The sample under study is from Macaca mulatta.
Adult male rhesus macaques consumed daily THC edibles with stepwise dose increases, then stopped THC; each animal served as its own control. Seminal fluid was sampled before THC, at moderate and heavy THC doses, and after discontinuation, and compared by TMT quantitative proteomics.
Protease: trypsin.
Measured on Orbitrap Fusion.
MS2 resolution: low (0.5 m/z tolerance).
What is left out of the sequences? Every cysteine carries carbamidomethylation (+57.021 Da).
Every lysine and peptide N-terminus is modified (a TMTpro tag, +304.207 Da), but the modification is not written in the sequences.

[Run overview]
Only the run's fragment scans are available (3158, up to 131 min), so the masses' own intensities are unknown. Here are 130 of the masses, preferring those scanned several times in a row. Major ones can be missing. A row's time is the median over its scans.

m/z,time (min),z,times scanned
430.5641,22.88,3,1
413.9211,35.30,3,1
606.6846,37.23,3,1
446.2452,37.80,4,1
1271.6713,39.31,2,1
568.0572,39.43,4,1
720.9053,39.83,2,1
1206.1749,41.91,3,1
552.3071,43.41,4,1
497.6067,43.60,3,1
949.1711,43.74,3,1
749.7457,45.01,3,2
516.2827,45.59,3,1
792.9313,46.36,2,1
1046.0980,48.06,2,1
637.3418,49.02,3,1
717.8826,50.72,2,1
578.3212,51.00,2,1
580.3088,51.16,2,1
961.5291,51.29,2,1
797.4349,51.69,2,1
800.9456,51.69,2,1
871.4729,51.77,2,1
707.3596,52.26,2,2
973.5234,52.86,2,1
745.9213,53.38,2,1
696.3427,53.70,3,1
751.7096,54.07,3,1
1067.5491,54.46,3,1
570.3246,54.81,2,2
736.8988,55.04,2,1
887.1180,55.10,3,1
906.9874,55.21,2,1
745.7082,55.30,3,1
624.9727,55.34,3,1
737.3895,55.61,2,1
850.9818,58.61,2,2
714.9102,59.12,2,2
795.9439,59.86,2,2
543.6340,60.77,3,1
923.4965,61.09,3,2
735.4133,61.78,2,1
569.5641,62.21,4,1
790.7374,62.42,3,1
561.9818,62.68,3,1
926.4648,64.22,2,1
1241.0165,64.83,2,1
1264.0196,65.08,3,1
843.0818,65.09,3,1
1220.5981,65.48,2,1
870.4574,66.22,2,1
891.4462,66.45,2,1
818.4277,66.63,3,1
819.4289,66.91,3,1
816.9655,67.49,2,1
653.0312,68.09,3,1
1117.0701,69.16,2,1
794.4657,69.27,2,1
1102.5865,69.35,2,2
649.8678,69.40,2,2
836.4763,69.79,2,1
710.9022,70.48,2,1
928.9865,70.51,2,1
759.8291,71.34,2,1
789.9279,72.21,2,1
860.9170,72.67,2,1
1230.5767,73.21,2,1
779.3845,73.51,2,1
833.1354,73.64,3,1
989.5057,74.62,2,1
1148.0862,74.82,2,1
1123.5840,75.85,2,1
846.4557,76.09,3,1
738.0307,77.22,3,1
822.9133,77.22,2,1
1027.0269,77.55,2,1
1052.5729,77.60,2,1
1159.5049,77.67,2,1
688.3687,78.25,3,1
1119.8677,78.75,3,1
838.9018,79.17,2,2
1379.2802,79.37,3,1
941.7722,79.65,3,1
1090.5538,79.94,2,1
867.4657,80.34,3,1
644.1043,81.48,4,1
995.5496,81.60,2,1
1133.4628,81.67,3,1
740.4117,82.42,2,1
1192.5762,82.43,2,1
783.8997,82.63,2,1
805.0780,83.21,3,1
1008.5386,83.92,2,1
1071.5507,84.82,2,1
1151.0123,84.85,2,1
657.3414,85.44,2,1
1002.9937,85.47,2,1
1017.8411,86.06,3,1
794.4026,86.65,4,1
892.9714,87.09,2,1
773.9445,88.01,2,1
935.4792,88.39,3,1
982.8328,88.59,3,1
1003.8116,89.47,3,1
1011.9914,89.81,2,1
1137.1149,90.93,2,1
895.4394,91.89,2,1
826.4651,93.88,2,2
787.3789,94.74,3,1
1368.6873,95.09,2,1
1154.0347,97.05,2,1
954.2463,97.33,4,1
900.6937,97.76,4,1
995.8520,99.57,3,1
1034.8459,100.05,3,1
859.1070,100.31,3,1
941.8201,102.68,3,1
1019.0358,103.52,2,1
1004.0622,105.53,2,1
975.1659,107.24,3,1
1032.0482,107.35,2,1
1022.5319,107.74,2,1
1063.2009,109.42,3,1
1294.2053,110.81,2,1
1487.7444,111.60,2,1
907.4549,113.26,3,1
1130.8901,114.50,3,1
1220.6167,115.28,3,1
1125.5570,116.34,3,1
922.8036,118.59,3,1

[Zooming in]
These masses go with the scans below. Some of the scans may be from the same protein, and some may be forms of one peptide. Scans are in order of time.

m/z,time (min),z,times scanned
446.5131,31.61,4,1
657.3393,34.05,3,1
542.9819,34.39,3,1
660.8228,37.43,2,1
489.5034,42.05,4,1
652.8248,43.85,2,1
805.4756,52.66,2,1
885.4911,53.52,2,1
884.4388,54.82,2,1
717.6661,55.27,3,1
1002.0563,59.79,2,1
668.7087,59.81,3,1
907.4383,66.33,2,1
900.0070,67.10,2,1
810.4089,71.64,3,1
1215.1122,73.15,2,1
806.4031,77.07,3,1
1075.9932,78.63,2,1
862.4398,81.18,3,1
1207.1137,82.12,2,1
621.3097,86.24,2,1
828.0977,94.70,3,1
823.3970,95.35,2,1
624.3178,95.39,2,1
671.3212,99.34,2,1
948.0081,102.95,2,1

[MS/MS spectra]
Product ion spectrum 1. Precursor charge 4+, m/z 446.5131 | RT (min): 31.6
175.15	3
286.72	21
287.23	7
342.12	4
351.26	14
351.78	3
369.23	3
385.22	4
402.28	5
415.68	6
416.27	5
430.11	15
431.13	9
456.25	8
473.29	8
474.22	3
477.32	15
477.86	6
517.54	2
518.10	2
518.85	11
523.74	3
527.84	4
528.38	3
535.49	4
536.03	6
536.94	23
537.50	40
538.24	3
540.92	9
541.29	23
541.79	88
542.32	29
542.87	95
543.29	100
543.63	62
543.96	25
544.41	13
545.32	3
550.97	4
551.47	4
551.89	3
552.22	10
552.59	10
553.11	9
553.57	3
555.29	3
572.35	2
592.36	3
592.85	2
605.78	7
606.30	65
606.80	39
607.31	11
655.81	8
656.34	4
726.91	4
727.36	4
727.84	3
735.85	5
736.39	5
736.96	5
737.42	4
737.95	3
Putative IDs:
#1 KSEEEVAARR | 99%
From: Lactotransferrin (LTF, F7BYZ5)
Fragment ions:
541.79 b4^2+
606.30 b5^2+
286.72 y5^2+
477.32 b3^2+
351.26 y6^2+
473.29 y4
655.81 b6^2+
402.28 y3
175.15 y1
474.22 y4 isotope
572.35 y5

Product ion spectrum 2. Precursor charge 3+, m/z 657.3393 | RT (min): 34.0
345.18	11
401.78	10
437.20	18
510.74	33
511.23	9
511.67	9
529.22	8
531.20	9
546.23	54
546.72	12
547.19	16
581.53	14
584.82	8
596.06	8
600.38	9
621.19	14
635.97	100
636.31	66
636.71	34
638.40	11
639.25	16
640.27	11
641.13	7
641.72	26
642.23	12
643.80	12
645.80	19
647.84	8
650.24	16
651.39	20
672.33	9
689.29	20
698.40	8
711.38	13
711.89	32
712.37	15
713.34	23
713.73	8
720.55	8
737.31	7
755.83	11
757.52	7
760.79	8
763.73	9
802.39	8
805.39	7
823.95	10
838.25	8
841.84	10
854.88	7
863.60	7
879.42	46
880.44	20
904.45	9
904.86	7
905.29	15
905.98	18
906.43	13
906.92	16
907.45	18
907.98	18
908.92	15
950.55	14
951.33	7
Putative IDs:
#1 SCHLAM[Oxidation]APNHAVVSR | 99%
From: Lactotransferrin (LTF, F7BYZ5)
Fragment ions:
546.23 b7^2+
879.42 y8
510.74 b6^2+
641.72 y12^2+
880.44 y8 isotope
689.29 b3
437.20 b5^2+
950.55 y9
755.83 b11^2+
345.18 b3^2+
401.78 b4^2+
531.20 y5
720.55 b10^2+
584.82 y11^2+
802.39 b4
805.39 b12^2+
854.88 b13^2+

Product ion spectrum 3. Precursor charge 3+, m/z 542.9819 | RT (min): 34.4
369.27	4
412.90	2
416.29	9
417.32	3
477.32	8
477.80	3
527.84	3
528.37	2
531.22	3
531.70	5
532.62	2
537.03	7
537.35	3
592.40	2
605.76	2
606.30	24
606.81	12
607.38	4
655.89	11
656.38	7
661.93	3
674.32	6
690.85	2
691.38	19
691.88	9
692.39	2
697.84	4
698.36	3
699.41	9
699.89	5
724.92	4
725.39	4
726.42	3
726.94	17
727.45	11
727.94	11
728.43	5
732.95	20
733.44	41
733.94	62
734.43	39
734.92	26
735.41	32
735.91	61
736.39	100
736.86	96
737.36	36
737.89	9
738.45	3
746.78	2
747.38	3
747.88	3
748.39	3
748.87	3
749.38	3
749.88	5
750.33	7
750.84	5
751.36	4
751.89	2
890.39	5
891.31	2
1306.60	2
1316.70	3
Compared with scan 1, this peptide measures about 156.10 Da lighter. The peaks in common include that scan's b3^2+, b5^2+ and b6^2+. Shifted by that mass: scan 1's y5 to 416.29 (y4 here).
Putative IDs:
#1 KSEEEVAAR | 99%
From: Lactotransferrin (LTF, F7BYZ5)
Fragment ions:
606.30 b5^2+
691.38 b7^2+
726.94 b8^2+
655.89 b6^2+
416.29 y4
477.32 b3^2+
674.32 y6
890.39 y8
417.32 y4 isotope
412.90 b2^2+
891.31 y8 isotope

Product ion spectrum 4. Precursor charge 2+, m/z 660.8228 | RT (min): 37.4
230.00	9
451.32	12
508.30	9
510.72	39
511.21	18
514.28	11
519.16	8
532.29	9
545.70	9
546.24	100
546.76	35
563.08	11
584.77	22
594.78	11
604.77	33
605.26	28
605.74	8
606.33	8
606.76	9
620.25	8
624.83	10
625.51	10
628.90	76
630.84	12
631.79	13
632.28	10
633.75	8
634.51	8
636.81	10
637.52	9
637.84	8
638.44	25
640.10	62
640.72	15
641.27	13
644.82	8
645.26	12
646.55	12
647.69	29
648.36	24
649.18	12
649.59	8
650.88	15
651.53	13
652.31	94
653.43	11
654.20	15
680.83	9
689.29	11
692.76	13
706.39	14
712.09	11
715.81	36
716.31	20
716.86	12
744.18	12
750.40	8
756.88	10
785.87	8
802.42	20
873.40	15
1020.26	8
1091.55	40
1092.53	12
Compared with scan 2, this peptide measures about 649.37 Da lighter. Recurring here: scan 2's b3, b4, b6^2+ and b7^2+. Shifted by that mass: that scan's y8 to 230.00 (y2 here).
Putative IDs:
#1 SCHLAM[Oxidation]APN | 98%
From: Lactotransferrin (LTF, F7BYZ5)
Fragment ions:
546.24 b7^2+
652.31 parent-H2O^2+
1091.55 b7
510.72 b6^2+
802.42 b4
873.40 b5
1092.53 b7 isotope
689.29 b3
632.28 y6
230.00 y2
519.16 y5

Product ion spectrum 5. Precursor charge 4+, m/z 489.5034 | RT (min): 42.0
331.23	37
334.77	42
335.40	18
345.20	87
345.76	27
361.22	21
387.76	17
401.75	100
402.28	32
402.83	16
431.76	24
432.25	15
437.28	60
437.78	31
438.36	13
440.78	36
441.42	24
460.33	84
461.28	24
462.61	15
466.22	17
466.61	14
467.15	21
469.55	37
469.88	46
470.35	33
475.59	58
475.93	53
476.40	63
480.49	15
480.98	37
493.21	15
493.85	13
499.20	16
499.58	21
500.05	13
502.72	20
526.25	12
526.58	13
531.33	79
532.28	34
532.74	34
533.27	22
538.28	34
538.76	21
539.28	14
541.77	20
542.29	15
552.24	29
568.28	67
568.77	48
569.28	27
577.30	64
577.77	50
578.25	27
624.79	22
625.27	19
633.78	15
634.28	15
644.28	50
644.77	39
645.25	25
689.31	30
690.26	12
Relative to scan 2, the neutral mass is about 15.01 Da lighter. Recurring here: that scan's b3 and y5. Shifted by that mass, divided by the ion's charge: that scan's b7^2+ to 538.28, y11^2+ to 577.30.
Putative IDs:
#1 SCHLAMAPN[Deamidated]HAVVSR | 95%
From: Lactotransferrin (LTF, F7BYZ5)
Fragment ions:
460.33 y4
531.33 y5
577.30 y11^2+
476.40 y9^2+
644.28 b9^2+
440.78 y8^2+
532.28 y5 isotope
538.28 b7^2+
689.31 b3
552.24 b2
461.28 y4 isotope
361.22 y3
541.77 y10^2+
690.26 b3 isotope

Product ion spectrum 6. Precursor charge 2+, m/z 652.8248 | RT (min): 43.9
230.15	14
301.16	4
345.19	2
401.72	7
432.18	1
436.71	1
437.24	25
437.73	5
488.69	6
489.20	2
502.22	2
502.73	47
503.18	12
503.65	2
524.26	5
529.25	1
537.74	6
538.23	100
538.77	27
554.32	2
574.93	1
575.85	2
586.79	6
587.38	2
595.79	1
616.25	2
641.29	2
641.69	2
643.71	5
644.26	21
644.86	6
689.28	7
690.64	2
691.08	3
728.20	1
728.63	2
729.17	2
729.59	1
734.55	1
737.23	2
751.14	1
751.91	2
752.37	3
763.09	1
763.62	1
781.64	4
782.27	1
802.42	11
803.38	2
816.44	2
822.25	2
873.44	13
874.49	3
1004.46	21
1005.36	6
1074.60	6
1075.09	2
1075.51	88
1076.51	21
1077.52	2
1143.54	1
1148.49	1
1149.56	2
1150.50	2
Relative to scan 4, this peptide measures about 16.00 Da lighter. Recurring here: scan 4's b3, b4, b5 and y2. Moved by the same mass, divided by the ion's charge: that scan's b6^2+ to 502.73, b7 to 1075.51, b7^2+ to 538.23, y5 to 503.18, y6 to 616.25.
Putative IDs:
#1 SCHLAMAPN | 99%
From: Lactotransferrin (LTF, F7BYZ5)
Fragment ions:
538.23 b7^2+
1075.51 b7
502.73 b6^2+
437.24 b5^2+
1004.46 b6
1076.51 b7 isotope
230.15 y2
873.44 b5
503.18 y5
802.42 b4
689.28 b3
401.72 b4^2+
586.79 b8^2+
1005.36 b6 isotope
643.71 parent-H2O^2+
524.26 a2
301.16 y3
874.49 b5 isotope
616.25 y6
803.38 b4 isotope

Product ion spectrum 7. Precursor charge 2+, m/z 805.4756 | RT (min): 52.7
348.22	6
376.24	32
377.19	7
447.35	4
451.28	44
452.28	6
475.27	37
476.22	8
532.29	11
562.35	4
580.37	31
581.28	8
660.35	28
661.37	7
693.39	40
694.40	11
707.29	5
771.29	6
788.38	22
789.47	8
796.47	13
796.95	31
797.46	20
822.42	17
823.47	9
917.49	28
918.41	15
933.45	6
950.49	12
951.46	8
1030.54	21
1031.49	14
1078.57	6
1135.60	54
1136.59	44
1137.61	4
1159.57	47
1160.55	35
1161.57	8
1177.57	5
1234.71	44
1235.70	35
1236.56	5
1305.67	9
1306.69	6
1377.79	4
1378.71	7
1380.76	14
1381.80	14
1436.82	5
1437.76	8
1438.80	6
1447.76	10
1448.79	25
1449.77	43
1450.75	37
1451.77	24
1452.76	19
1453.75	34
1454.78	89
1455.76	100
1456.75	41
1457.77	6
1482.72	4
Putative IDs:
#1 AVGQQELEK | 99%
From: Lactotransferrin (LTF, F7BYZ5)
Fragment ions:
1135.60 y7
1159.57 b8
1234.71 y8
451.28 y1
1136.59 y7 isotope
693.39 y3
475.27 b2
1160.55 b8 isotope
1235.70 y8 isotope
376.24 b1
580.37 y2
917.49 b6
660.35 b4
788.38 b5
1030.54 b7
797.46 parent-NH3^2+
822.42 y4
918.41 b6 isotope
1031.49 b7 isotope
796.47 parent-H2O^2+
950.49 y5
532.29 b3
694.40 y3 isotope
823.47 y4 isotope
476.22 b2 isotope
951.46 y5 isotope
581.28 y2 isotope
789.47 b5 isotope
377.19 b1 isotope
661.37 b4 isotope
348.22 a1
933.45 y5-NH3
452.28 y1 isotope
771.29 b5-NH3
1078.57 y6
562.35 y2-H2O
447.35 a2

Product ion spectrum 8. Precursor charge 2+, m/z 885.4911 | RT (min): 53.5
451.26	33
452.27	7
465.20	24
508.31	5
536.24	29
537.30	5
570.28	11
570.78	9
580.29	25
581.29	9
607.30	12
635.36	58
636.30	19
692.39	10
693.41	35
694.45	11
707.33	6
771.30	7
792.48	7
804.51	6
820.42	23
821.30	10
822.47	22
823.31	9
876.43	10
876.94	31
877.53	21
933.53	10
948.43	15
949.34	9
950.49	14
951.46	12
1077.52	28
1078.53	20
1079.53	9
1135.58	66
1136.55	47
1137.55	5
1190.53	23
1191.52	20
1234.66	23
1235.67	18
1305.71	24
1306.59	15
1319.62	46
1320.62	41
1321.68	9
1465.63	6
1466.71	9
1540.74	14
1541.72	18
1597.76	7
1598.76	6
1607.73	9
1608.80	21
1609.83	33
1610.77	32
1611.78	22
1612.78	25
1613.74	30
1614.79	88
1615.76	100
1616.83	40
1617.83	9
Against scan 7, the neutral mass is about 160.03 Da heavier. Shared peaks include scan 7's y1, y2, y3, y4, y5, y6, y7 and y8. Moved by the same mass: scan 7's b1 to 536.24 (b2 here), b2 to 635.36 (b3 here), b3 to 692.39 (b4 here), b4 to 820.42 (b5 here), b5 to 948.43 (b6 here).
Putative IDs:
#1 CAVGQQELEK | 99%
From: Lactotransferrin (LTF, F7BYZ5)
Fragment ions:
1135.58 y7
635.36 b3
1136.55 y7 isotope
1319.62 b9
1320.62 b9 isotope
693.41 y3
451.26 y1
876.94 parent-H2O^2+
536.24 b2
1077.52 b7
580.29 y2
465.20 b1
1305.71 y9
820.42 b5
1234.66 y8
1190.53 b8
822.47 y4
1078.53 y6
1191.52 b8 isotope
636.30 b3 isotope
1235.67 y8 isotope
1306.59 y9 isotope
948.43 b6
950.49 y5
607.30 a3
694.45 y3 isotope
933.53 y5-NH3
692.39 b4
821.30 b5 isotope
581.29 y2 isotope
1079.53 y6 isotope
949.34 b6 isotope
823.31 y4 isotope
452.27 y1 isotope
792.48 a5
804.51 y4-H2O
537.30 b2 isotope
508.31 a2

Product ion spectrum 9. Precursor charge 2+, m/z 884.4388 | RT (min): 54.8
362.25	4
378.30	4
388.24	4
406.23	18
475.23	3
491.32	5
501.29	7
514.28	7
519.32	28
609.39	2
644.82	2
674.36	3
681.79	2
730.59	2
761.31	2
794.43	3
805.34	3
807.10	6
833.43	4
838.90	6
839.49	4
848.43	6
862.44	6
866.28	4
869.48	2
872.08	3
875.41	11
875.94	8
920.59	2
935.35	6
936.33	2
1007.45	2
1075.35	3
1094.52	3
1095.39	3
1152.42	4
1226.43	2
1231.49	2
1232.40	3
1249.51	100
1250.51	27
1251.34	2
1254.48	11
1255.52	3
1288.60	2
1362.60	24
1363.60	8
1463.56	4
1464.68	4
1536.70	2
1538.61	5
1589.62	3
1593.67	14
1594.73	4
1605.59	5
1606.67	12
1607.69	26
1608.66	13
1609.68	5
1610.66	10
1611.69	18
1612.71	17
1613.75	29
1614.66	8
Putative IDs:
#1 TLPGCSSSCPLER | 99%
From: acid phosphatase (ACP3, F7FVP6)
Fragment ions:
1249.51 y11
519.32 b2
1250.51 y11 isotope
1362.60 y12
406.23 b1
1593.67 b12
1254.48 b9
875.41 parent-H2O^2+
1363.60 y12 isotope
514.28 y4
501.29 b2-H2O
848.43 y7
935.35 y8
491.32 a2
1594.73 b12 isotope
833.43 b5
1464.68 b11
1152.42 y10
378.30 a1
1094.52 b8
1232.40 y11-NH3
674.36 y5
1255.52 b9 isotope
805.34 a5
1007.45 b7
920.59 b6
681.79 y12^2+
761.31 y6
1231.49 y11-H2O
936.33 y8 isotope

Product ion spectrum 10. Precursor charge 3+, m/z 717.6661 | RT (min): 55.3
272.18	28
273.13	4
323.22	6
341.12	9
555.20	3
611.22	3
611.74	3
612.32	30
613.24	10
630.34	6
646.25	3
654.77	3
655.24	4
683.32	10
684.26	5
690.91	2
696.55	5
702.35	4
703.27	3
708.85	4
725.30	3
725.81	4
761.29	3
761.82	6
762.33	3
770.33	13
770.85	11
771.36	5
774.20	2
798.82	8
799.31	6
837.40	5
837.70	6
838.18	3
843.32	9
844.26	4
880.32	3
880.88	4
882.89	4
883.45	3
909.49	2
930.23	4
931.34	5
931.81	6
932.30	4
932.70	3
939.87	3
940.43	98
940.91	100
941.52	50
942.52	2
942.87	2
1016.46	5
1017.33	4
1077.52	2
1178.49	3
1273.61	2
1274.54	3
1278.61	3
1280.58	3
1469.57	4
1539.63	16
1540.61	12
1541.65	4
Putative IDs:
#1 FDEYFSQSCAPGADPR | 90%
From: Lactotransferrin (LTF, F7BYZ5)
Fragment ions:
940.43 b14^2+
612.32 y6
272.18 y2
1539.63 b10
770.33 b10^2+
1540.61 b10 isotope
683.32 y7
613.24 y6 isotope
843.32 y8
684.26 y7 isotope
844.26 y8 isotope
882.89 b13^2+
725.81 b9-H2O^2+
654.77 b8^2+
761.29 b10-H2O^2+
1274.54 y12-H2O

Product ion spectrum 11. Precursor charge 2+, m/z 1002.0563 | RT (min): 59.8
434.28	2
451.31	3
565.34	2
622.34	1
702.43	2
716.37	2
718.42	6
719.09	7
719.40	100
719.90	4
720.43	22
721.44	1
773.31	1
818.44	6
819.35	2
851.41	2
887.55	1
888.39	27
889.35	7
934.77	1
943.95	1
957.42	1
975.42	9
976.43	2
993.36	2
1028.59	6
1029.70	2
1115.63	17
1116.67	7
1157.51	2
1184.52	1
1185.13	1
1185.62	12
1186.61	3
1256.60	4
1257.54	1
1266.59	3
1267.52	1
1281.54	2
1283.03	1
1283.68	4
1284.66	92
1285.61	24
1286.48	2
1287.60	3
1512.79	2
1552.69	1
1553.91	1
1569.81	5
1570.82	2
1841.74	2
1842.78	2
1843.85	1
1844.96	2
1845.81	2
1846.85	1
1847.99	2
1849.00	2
Putative IDs:
#1 EGPQGDSPLVPGNK | 99%
From: Phospholipase B-like (PLBD2, A0A5F7ZMA3)
Fragment ions:
719.40 y4
1284.66 b10
888.39 b6
1285.61 b10 isotope
1115.63 y8
1185.62 b9
975.42 b7
1116.67 y8 isotope
889.35 b6 isotope
818.44 y5
1028.59 y7
1569.81 y13
1256.60 a10
1287.60 y10
1266.59 b10-H2O
1186.61 b9 isotope
451.31 y1
716.37 b4
1029.70 y7 isotope
565.34 y2
976.43 b7 isotope
1570.82 y13 isotope
819.35 y5 isotope
622.34 y3
957.42 b7-H2O

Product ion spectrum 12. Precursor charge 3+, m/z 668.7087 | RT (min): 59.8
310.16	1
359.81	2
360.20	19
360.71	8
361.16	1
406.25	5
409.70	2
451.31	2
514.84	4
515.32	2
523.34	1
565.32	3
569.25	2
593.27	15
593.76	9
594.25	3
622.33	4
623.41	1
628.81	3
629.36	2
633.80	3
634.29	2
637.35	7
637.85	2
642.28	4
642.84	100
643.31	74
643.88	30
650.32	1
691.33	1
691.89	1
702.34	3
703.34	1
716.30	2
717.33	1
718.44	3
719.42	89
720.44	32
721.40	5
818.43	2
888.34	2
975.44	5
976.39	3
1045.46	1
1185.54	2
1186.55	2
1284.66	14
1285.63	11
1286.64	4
Putative IDs:
#1 EGPQGDSPLVPGNK selected as M+1 | 99%
From: Phospholipase B-like (PLBD2, A0A5F7ZMA3)
Fragment ions:
642.84 b10^2+
719.42 y4
720.44 y4 isotope
360.20 y4^2+
593.27 b9^2+
1284.66 b10
1285.63 b10 isotope
975.44 b7
406.25 a1
622.33 y3
514.84 y7^2+
565.32 y2
976.39 b7 isotope
702.34 y4-NH3
633.80 b10-H2O^2+
451.31 y1
1185.54 b9
409.70 y5^2+
716.30 b4
818.43 y5
1186.55 b9 isotope
623.41 y3 isotope
703.34 y4-NH3 isotope
717.33 b4 isotope

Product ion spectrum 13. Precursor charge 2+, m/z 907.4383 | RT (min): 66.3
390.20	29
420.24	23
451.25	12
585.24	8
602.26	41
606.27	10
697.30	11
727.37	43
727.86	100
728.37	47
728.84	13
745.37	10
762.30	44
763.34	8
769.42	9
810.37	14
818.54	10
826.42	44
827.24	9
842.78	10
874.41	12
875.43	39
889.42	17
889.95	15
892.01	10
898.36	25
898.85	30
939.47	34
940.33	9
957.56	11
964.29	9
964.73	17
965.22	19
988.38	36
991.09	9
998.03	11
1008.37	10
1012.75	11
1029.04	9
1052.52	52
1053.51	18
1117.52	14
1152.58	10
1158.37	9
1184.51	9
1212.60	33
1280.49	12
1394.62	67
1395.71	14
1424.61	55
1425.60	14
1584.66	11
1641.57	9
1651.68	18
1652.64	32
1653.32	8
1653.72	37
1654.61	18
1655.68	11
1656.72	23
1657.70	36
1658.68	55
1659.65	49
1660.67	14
Putative IDs:
#1 DNYELLCPDNTR | 99%
From: Lactotransferrin (LTF, F7BYZ5)
Fragment ions:
1394.62 y11
1424.61 b9
1052.52 b6
762.30 y6
826.42 b4
602.26 y5
875.43 y7
988.38 y8
939.47 b5
1212.60 b7
898.85 parent-H2O^2+
390.20 y3
420.24 b1
1053.51 b6 isotope
1395.71 y11 isotope
1425.60 b9 isotope
1117.52 y9
1280.49 y10
697.30 b3
745.37 y6-NH3
940.33 b5 isotope
827.24 b4 isotope
763.34 y6 isotope
585.24 y5-NH3

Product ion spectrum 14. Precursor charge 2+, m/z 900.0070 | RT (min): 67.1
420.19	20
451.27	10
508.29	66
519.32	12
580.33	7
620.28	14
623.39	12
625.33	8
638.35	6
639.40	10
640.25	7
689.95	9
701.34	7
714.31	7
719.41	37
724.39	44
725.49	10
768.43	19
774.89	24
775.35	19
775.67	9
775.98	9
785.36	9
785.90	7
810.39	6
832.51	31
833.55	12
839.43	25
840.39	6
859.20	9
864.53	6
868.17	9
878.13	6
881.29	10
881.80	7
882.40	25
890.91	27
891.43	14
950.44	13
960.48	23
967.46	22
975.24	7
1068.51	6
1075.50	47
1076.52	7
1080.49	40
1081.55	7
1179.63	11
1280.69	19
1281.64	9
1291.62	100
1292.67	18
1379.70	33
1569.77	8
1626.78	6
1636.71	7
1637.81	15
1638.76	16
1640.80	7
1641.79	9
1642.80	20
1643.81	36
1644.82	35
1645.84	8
Putative IDs:
#1 DVTVLQN[Deamidated]TDGK | 99%
From: Lactotransferrin (LTF, F7BYZ5)
Fragment ions:
1291.62 b9
508.29 y2
1075.50 b7
724.39 y4
1080.49 y7
719.41 b4
1379.70 y10
832.51 b5
890.91 parent-H2O^2+
839.43 y5
960.48 b6
967.46 y6
420.19 b1
1280.69 y9
1292.67 b9 isotope
620.28 b3
950.44 y6-NH3
623.39 y3
519.32 b2
833.55 b5 isotope
1179.63 y8
725.49 y4 isotope
451.27 y1
1281.64 y9 isotope
701.34 b4-H2O
1081.55 y7 isotope
1076.52 b7 isotope
840.39 y5 isotope

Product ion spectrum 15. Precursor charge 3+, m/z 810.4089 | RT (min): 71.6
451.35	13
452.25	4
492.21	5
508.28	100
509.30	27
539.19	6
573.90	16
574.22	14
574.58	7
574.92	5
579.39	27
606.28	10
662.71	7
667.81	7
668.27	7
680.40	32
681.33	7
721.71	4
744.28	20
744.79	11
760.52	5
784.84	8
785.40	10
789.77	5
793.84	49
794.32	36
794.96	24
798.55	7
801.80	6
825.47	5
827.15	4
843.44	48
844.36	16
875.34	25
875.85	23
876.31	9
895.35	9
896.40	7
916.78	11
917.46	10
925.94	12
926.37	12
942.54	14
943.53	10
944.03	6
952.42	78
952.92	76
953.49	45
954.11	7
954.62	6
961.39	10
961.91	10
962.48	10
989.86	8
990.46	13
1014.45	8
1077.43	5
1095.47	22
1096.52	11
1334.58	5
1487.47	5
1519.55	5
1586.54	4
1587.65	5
Putative IDs:
#1 GEADAM[Oxidation]SLDGGYVYTAGK | 90%
From: Lactotransferrin (LTF, F7BYZ5)
Fragment ions:
508.28 y2
952.42 b16-H2O^2+
793.84 b13^2+
843.44 y5
680.40 y4
509.30 y2 isotope
579.39 y3
875.34 b14^2+
1095.47 b8
744.28 b12^2+
844.36 y5 isotope
942.54 y6
451.35 y1
926.37 b15^2+
1096.52 b8 isotope
943.53 y6 isotope
606.28 b9^2+
961.91 b16^2+
895.35 b6
989.86 b17^2+
784.84 b13-H2O^2+
681.33 y4 isotope
896.40 b6 isotope
667.81 y10^2+
662.71 b11^2+
1334.58 y10
825.47 y5-H2O
1077.43 b8-H2O
452.25 y1 isotope

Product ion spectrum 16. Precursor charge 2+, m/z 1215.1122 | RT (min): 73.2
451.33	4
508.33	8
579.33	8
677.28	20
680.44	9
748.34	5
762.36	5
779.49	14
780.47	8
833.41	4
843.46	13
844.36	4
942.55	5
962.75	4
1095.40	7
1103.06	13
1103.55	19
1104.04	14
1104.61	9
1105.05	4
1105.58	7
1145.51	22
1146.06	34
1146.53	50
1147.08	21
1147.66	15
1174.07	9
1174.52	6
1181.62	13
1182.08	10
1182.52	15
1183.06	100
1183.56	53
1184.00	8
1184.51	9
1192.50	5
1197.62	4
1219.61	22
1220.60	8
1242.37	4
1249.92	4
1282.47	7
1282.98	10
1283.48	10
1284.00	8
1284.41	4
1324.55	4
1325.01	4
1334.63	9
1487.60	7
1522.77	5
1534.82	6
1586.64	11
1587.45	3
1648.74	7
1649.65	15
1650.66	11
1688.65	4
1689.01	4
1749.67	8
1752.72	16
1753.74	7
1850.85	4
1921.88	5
Same neutral mass as scan 15, in a different charge state, but 2 min later. Recurring here: scan 15's b8, y1, y2, y3, y4, y5, y6 and y10.
Putative IDs:
#1 GEADAM[Oxidation]SLDGGYVYTAGK | 99%
From: Lactotransferrin (LTF, F7BYZ5)
Fragment ions:
1219.61 y9
1145.51 y8-NH3
677.28 b4
1752.72 y14
1182.52 a9
843.46 y5
1586.64 b13
680.44 y4
1334.63 y10
579.33 y3
1749.67 b14
508.33 y2
1220.60 y9 isotope
1487.60 b12
1753.74 y14 isotope
1095.40 b8
1105.58 y7
1534.82 y12
942.55 y6
748.34 b5
1192.50 b9-H2O
844.36 y5 isotope
1324.55 b11
451.33 y1
1587.45 b13 isotope

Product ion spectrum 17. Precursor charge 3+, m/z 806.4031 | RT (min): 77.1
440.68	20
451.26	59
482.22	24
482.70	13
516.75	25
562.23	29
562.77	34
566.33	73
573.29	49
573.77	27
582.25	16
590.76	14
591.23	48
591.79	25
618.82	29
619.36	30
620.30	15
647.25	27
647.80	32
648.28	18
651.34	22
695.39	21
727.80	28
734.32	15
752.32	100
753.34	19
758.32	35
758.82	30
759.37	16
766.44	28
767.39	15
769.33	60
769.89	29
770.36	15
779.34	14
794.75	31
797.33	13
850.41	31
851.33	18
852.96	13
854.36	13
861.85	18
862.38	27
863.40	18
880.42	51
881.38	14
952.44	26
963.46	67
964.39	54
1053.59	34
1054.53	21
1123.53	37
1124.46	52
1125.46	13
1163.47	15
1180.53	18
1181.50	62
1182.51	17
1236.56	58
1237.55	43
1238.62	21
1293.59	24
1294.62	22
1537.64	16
Putative IDs:
#1 SNLCALCIGN[Deamidated]EQGEDK | 90%
From: Lactotransferrin (LTF, F7BYZ5)
Fragment ions:
752.32 y4
566.33 y2
963.46 b6
1181.50 y8
769.33 b11^2+
451.26 y1
1236.56 b8
1124.46 y7
880.42 y5
591.23 y8^2+ or a3
1237.55 b8 isotope
1123.53 b7
850.41 b5
619.36 b3
618.82 b8^2+
727.80 y10^2+
647.25 b9^2+
1293.59 b9
695.39 y3
440.68 y5^2+
753.34 y4 isotope
861.85 b13^2+
851.33 b5 isotope
1182.51 y8 isotope
582.25 y8-H2O^2+
1537.64 b11
620.30 b3 isotope
1163.47 y8-H2O
734.32 y4-H2O
779.34 b4
881.38 y5 isotope
852.96 b13-H2O^2+
1125.46 y7 isotope

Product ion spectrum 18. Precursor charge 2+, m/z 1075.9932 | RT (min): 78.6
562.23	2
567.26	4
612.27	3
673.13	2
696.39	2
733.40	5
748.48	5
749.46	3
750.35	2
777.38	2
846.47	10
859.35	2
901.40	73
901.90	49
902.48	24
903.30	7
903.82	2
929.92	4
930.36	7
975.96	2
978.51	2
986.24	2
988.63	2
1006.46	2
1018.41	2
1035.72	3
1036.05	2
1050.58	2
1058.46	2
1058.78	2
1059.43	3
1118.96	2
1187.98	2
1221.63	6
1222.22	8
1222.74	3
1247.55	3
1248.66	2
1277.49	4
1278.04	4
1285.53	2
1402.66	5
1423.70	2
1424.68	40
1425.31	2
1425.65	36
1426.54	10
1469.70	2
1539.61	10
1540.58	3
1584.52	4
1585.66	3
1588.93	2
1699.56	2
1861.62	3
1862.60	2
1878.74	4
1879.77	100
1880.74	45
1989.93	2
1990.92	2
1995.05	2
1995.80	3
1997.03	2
Putative IDs:
#1 FDEYFSQSCAPGADPR | 99%
From: Lactotransferrin (LTF, F7BYZ5)
Fragment ions:
1879.77 b14
1880.74 b14 isotope
1539.61 b10
930.36 y9
1221.63 b7
567.26 b2
1584.52 y14
1540.58 b10 isotope
612.27 y6
1585.66 y14 isotope
1861.62 b14-H2O
696.39 b3
859.35 b4
978.51 a5
1862.60 b14-H2O isotope
1006.46 b5

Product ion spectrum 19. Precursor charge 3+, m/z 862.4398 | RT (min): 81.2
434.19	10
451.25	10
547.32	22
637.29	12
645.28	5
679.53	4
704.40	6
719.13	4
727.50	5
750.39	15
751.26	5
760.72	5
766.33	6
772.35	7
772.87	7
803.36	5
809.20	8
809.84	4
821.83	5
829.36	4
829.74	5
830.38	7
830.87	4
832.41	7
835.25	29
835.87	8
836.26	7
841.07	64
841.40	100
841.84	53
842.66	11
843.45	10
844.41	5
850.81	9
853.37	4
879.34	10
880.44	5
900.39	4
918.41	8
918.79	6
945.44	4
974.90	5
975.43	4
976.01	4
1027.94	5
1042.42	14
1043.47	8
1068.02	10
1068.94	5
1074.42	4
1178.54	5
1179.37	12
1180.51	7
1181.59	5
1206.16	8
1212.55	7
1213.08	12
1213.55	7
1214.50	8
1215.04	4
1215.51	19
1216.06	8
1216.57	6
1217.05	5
Putative IDs:
#1 GQLTQLGM[Oxidation]EQHYELGEYIR | 99%
From: acid phosphatase (ACP3, F7FVP6)
Fragment ions:
750.39 y6
1042.42 y8
637.29 y5
1068.02 b16^2+
879.34 y7
434.19 y3-NH3
451.25 y3
918.41 b13^2+
1043.47 y8 isotope
1206.16 b18^2+
772.35 b11^2+
832.41 b5
704.40 b4
880.44 y7 isotope
974.90 b14^2+
751.26 y6 isotope
945.44 b6

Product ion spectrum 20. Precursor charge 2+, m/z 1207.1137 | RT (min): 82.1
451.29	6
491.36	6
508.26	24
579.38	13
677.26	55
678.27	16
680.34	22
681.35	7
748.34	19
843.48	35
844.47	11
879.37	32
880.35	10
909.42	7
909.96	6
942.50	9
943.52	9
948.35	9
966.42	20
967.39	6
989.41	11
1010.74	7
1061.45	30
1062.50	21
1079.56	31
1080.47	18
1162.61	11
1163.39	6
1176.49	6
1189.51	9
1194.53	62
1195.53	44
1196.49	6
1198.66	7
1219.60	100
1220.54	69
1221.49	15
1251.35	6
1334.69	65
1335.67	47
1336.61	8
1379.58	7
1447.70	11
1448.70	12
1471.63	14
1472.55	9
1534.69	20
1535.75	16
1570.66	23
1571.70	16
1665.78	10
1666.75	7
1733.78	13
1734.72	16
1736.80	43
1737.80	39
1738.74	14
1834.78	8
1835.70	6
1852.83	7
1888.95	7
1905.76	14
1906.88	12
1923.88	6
Relative to scan 15, the neutral mass is about 15.99 Da lighter. Shared peaks include scan 15's y1, y2, y3, y4, y5, y6 and y10. Shifted by that mass: that scan's b6 to 879.37, b8 to 1079.56.
Putative IDs:
#1 GEADAMSLDGGYVYTAGK | 99%
From: Lactotransferrin (LTF, F7BYZ5)
Fragment ions:
1219.60 y9
1220.54 y9 isotope
1334.69 y10
1194.53 b9
677.26 b4
1335.67 y10 isotope
1195.53 b9 isotope
1736.80 y14
1737.80 y14 isotope
843.48 y5
879.37 b6
1079.56 b8
1061.45 b8-H2O
508.26 y2
1570.66 b13
680.34 y4
1062.50 b8-H2O isotope
1534.69 y12
966.42 b7
748.34 b5
1080.47 b8 isotope
678.27 b4 isotope
1571.70 b13 isotope
1734.72 b14 isotope
1535.75 y12 isotope
1471.63 b12
1905.76 b16
1733.78 b14
579.38 y3
1906.88 b16 isotope
844.47 y5 isotope
1447.70 y11
1162.61 y8
1665.78 y13
880.35 b6 isotope
948.35 b7-H2O
1472.55 b12 isotope
942.50 y6
1834.78 b15
681.35 y4 isotope
1666.75 y13 isotope
1176.49 b9-H2O
451.29 y1
967.39 b7 isotope
1835.70 b15 isotope

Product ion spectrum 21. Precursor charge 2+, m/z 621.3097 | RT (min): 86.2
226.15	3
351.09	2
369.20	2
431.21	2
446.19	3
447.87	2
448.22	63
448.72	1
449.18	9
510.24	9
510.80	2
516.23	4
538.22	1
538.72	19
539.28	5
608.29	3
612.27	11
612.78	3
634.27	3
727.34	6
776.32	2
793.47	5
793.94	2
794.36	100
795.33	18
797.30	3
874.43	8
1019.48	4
Putative IDs:
#1 ESSWPQGF | 99%
From: acid phosphatase (ACP3, F7FVP6)
Fragment ions:
794.36 b4
448.22 y4
795.33 b4 isotope
612.27 parent-H2O^2+
874.43 b5-NH3
1019.48 b6
608.29 b3
634.27 y5
431.21 y4-NH3
776.32 b4-H2O
351.09 y3

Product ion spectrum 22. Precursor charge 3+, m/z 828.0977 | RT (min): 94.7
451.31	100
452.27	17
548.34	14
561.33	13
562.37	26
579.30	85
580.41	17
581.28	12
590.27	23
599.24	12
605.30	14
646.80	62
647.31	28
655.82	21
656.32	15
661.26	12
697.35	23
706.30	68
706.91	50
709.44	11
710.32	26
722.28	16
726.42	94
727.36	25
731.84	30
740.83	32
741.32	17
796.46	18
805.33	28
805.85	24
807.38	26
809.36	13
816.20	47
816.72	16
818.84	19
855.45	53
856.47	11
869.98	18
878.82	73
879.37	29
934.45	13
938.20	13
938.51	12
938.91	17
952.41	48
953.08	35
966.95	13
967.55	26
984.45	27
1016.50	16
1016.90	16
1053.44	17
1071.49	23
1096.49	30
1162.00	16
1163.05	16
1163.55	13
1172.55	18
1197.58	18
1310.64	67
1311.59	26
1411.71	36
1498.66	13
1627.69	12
Putative IDs:
#1 FQ[Deamidated]ELGSETLTSEEFQK | 95%
From: acid phosphatase (ACP3, F7FVP6)
Fragment ions:
451.31 y1
726.42 y3
579.30 y2
878.82 b13^2+
706.30 b10^2+
1310.64 b9
646.80 b9-H2O^2+
855.45 y4
952.41 b14^2+
1411.71 b10
740.83 b11-H2O^2+
1096.49 b7
805.33 b12-H2O^2+ or b4-H2O
984.45 y5
967.55 b6
710.32 b3
1311.59 b9 isotope
727.36 y3 isotope
697.35 b10-H2O^2+
1071.49 y6
590.27 b8-H2O^2+
655.82 b9^2+
1172.55 y7
1197.58 b8
869.98 b13-H2O^2+
580.41 y2 isotope
1016.50 b15^2+ or y15^2+
1498.66 b11
561.33 y2-H2O
599.24 b8^2+
1627.69 b12
856.47 y4 isotope

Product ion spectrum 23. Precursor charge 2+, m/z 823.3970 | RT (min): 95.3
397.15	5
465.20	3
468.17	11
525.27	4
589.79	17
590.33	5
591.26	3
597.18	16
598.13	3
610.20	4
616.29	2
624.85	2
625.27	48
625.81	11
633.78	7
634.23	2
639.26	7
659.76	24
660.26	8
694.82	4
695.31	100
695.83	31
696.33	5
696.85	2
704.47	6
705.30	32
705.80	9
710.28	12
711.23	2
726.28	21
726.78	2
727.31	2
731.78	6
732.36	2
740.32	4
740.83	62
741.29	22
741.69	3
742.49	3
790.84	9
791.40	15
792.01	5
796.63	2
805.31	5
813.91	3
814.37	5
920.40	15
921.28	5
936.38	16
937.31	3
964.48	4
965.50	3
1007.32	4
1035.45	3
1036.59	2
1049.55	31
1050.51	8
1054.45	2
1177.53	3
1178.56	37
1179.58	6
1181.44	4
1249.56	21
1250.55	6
Putative IDs:
#1 CSSSPLLEACAF | 99%
From: Lactotransferrin (LTF, F7BYZ5)
Fragment ions:
1178.56 b8
1049.55 b7
726.28 b4
1249.56 b9
936.38 b6
597.18 y5
920.40 y8
710.28 y6
468.17 y4
1050.51 b7 isotope
639.26 b3
1179.58 b8 isotope
1250.55 b9 isotope
814.37 parent-H2O^2+
397.15 y3
921.28 y8 isotope
1181.44 y11
465.20 b1
937.31 b6 isotope
598.13 y5 isotope
711.23 y6 isotope

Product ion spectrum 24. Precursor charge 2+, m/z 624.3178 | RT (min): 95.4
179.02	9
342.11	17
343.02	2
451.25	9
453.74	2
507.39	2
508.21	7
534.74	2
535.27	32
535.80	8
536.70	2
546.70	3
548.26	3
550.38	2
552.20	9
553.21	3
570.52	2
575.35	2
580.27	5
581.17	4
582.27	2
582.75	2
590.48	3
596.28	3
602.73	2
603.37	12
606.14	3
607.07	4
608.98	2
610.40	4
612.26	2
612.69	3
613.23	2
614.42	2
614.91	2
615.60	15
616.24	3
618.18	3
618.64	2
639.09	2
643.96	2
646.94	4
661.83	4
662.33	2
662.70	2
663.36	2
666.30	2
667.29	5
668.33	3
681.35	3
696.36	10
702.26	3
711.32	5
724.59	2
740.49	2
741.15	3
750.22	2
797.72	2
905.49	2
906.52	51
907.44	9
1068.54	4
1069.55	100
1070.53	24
Putative IDs:
#1 IYDPLYC | 85%
#2 other | 15%
From: acid phosphatase (ACP3, F7FVP6)
Fragment ions:
1069.55 b6
906.52 b5
1070.53 b6 isotope
342.11 y2
615.60 parent-H2O^2+
696.36 b3
552.20 y4
907.44 b5 isotope
179.02 y1
667.29 y5
553.21 y4 isotope

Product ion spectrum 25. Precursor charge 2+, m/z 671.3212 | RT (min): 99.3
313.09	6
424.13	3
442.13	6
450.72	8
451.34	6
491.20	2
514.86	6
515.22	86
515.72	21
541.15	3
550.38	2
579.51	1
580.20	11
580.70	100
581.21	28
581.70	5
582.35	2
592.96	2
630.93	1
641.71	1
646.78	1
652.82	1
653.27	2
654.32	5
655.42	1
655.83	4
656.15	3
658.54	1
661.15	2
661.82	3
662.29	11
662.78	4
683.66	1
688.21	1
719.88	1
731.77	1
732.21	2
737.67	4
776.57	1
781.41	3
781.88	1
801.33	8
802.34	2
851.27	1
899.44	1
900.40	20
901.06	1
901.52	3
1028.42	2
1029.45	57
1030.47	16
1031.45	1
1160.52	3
Putative IDs:
#1 GEYFVEMY | 99%
From: acid phosphatase (ACP3, F7FVP6)
Fragment ions:
1029.45 b6
900.40 b5
1030.47 b6 isotope
662.29 parent-H2O^2+
801.33 b4
313.09 y2
442.13 y3
654.32 b3
1160.52 b7
541.15 y4
424.13 y3-H2O
491.20 b2
802.34 b4 isotope
655.42 b3 isotope

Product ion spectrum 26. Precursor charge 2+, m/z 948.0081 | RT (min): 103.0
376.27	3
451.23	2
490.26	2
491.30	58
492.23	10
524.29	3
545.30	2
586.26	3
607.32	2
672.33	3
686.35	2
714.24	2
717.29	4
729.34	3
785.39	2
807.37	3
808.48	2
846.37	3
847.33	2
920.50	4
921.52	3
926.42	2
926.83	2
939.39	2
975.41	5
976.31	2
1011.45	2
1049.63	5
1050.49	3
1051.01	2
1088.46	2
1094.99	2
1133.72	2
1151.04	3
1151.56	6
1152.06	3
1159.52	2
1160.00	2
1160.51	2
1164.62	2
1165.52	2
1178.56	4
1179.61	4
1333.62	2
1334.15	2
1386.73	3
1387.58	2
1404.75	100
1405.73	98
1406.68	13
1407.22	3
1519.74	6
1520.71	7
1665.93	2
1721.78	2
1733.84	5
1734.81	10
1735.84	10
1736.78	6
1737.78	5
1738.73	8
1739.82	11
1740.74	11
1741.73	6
Putative IDs:
#1 ADPEEELSLTFALR | 99%
From: Tripeptidyl-peptidase 1 (TPP1, F7BXH4)
Fragment ions:
1404.75 y12
1405.73 y12 isotope
491.30 b2
492.23 b2 isotope
1519.74 y13
1049.63 y9
975.41 b6
717.29 b4
920.50 y8
1178.56 y10
1179.61 y10 isotope
1386.73 y12-H2O
807.37 y7
921.52 y8 isotope
376.27 b1
846.37 b5
1050.49 y9 isotope
1160.51 y10-H2O
808.48 y7 isotope
607.32 y5
976.31 b6 isotope
1088.46 b7

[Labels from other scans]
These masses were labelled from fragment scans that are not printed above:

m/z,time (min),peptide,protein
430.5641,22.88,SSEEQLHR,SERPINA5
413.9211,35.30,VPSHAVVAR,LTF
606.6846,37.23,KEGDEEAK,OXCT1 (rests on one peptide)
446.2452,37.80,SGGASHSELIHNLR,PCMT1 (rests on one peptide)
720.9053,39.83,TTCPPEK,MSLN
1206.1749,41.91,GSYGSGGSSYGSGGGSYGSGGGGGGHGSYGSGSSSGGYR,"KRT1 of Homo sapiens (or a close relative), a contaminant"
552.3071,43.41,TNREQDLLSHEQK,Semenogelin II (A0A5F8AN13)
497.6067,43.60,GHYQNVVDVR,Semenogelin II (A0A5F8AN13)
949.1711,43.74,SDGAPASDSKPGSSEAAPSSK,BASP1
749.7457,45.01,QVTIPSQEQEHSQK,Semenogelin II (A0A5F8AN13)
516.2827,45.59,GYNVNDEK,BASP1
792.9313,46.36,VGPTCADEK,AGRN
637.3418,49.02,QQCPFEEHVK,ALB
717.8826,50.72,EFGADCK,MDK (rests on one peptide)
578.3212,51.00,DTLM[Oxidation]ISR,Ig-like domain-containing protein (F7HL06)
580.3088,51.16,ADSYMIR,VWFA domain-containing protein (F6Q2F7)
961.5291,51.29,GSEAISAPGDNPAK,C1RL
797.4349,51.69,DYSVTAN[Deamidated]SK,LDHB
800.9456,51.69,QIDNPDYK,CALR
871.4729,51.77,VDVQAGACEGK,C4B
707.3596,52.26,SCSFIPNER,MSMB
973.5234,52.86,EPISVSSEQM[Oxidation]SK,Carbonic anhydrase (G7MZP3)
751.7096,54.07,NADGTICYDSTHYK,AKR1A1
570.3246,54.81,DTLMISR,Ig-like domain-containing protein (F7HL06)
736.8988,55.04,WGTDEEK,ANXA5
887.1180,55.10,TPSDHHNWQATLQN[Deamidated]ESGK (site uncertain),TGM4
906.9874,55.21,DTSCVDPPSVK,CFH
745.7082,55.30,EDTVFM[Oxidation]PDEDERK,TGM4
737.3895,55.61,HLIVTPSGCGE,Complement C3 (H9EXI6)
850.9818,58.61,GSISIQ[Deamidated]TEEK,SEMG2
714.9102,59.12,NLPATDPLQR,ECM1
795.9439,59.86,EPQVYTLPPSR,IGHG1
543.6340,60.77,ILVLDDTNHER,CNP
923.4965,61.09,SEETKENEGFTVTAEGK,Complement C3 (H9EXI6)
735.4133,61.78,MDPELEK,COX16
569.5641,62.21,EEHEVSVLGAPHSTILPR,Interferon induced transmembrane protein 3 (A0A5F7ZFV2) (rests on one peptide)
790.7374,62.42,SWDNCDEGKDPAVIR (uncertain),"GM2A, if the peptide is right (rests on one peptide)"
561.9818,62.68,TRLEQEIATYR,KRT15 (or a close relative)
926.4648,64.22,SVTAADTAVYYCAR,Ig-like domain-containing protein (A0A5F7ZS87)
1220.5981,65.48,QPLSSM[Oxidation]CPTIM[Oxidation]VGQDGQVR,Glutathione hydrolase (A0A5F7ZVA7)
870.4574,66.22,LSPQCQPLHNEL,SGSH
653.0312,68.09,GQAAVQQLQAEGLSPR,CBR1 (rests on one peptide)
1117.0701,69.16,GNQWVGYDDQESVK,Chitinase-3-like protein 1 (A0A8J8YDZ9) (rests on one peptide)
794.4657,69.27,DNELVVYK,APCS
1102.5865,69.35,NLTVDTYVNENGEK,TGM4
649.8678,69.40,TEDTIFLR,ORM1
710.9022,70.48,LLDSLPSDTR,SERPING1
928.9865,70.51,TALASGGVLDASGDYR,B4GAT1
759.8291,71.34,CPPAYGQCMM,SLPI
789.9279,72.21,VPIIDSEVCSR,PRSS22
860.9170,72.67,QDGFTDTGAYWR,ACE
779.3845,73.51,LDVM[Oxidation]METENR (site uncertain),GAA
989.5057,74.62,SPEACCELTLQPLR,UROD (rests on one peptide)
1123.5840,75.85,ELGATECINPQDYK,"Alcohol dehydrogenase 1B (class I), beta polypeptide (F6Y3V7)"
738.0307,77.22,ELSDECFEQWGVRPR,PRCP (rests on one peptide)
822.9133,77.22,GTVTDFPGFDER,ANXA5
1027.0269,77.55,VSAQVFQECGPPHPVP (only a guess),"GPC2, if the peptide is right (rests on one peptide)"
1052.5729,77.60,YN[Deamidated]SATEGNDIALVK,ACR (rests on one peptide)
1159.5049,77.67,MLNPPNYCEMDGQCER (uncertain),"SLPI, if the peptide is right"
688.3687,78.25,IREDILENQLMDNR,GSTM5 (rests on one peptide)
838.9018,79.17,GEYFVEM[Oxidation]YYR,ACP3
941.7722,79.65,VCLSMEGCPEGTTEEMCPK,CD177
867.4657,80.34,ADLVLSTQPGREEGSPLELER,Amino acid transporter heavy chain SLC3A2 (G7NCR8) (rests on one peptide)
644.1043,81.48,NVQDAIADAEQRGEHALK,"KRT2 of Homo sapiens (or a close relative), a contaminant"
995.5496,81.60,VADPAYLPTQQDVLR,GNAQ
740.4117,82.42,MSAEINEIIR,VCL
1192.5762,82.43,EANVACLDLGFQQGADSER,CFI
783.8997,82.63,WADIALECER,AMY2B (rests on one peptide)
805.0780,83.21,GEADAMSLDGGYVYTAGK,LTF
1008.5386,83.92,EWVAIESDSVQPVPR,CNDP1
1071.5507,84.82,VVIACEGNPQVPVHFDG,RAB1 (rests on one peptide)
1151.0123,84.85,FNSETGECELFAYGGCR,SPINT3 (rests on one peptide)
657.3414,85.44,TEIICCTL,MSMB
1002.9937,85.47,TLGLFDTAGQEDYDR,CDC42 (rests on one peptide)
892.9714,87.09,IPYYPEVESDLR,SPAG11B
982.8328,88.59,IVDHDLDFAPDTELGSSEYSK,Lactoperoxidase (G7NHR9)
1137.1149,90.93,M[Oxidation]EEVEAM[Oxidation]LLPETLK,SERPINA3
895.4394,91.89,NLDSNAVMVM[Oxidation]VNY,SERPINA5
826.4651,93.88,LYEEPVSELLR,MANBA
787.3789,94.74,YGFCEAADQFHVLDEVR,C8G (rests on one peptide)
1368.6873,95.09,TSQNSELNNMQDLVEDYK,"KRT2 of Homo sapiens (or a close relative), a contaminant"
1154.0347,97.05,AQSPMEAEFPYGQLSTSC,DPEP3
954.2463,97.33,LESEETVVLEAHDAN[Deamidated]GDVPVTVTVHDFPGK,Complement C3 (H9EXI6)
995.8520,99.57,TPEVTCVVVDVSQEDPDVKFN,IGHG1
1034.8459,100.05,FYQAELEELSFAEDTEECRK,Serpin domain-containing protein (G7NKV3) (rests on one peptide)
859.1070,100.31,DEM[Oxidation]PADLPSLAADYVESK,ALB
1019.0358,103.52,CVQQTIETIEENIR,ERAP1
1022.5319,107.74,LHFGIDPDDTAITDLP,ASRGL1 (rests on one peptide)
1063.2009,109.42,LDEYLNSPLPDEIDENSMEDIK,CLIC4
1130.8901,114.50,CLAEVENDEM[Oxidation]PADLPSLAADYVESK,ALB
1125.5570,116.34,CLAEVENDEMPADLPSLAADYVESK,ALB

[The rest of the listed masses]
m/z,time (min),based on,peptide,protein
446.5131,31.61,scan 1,KSEEEVAARR,LTF
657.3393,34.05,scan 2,SCHLAM[Oxidation]APNHAVVSR,LTF
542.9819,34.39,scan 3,KSEEEVAAR,LTF
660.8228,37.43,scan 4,SCHLAM[Oxidation]APN,LTF
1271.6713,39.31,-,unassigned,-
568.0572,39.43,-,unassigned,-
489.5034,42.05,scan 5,SCHLAMAPN[Deamidated]HAVVSR,LTF
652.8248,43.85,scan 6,SCHLAMAPN,LTF
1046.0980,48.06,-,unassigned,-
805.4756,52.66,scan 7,AVGQQELEK,LTF
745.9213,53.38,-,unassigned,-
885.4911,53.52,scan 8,CAVGQQELEK,LTF
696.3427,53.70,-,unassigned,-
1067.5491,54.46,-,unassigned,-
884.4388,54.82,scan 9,TLPGCSSSCPLER,ACP3
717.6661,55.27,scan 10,FDEYFSQSCAPGADPR,LTF
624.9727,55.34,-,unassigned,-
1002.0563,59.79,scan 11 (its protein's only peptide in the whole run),EGPQGDSPLVPGNK,PLBD2 (rests on one peptide)
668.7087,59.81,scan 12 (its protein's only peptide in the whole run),EGPQGDSPLVPGNK selected as M+1,PLBD2 (rests on one peptide)
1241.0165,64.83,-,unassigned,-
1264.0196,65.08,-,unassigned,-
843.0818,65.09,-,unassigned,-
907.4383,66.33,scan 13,DNYELLCPDNTR,LTF
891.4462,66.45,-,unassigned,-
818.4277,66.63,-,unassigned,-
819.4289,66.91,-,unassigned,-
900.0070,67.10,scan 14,DVTVLQN[Deamidated]TDGK,LTF
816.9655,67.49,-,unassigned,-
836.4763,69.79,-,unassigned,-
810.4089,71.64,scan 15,GEADAM[Oxidation]SLDGGYVYTAGK,LTF
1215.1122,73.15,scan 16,GEADAM[Oxidation]SLDGGYVYTAGK,LTF
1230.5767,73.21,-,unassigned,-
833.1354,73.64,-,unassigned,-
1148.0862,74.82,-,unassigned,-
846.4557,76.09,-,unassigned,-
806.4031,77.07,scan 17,SNLCALCIGN[Deamidated]EQGEDK,LTF
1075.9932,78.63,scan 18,FDEYFSQSCAPGADPR,LTF
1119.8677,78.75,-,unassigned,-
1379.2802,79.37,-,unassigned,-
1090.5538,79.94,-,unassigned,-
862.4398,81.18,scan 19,GQLTQLGM[Oxidation]EQHYELGEYIR,ACP3
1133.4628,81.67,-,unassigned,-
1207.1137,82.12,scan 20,GEADAMSLDGGYVYTAGK,LTF
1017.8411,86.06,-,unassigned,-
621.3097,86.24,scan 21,ESSWPQGF,ACP3
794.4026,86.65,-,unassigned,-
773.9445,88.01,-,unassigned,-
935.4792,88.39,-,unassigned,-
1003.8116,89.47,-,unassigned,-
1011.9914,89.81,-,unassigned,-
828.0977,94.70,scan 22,FQ[Deamidated]ELGSETLTSEEFQK,ACP3
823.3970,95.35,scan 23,CSSSPLLEACAF,LTF
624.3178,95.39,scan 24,IYDPLYC,ACP3
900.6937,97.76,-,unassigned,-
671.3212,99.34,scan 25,GEYFVEMY,ACP3
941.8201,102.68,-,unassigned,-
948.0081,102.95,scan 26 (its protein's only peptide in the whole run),ADPEEELSLTFALR,TPP1 (rests on one peptide)
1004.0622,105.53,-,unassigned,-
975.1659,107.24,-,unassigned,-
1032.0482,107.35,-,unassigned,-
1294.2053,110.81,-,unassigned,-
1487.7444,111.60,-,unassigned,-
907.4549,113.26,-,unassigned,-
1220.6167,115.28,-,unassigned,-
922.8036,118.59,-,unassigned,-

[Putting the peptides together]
- Scans 1, 2, 3, 4, 5, 6, 7, 8, 10, 13, 14, 15, 16, 17, 18, 20 and 23: 12 peptides of Lactotransferrin (LTF, F7BYZ5). These scans cover residues 244-255, 389-398, 404-413, 443-460, 541-572, 603-613, 644-658 and 733-744 of its 747 residues.
- Scans 9, 19, 21, 22, 24 and 25: 6 peptides of acid phosphatase (ACP3, F7FVP6). These scans cover residues 60-86, 164-179, 209-215, 323-330 and 343-355 of its 418 residues.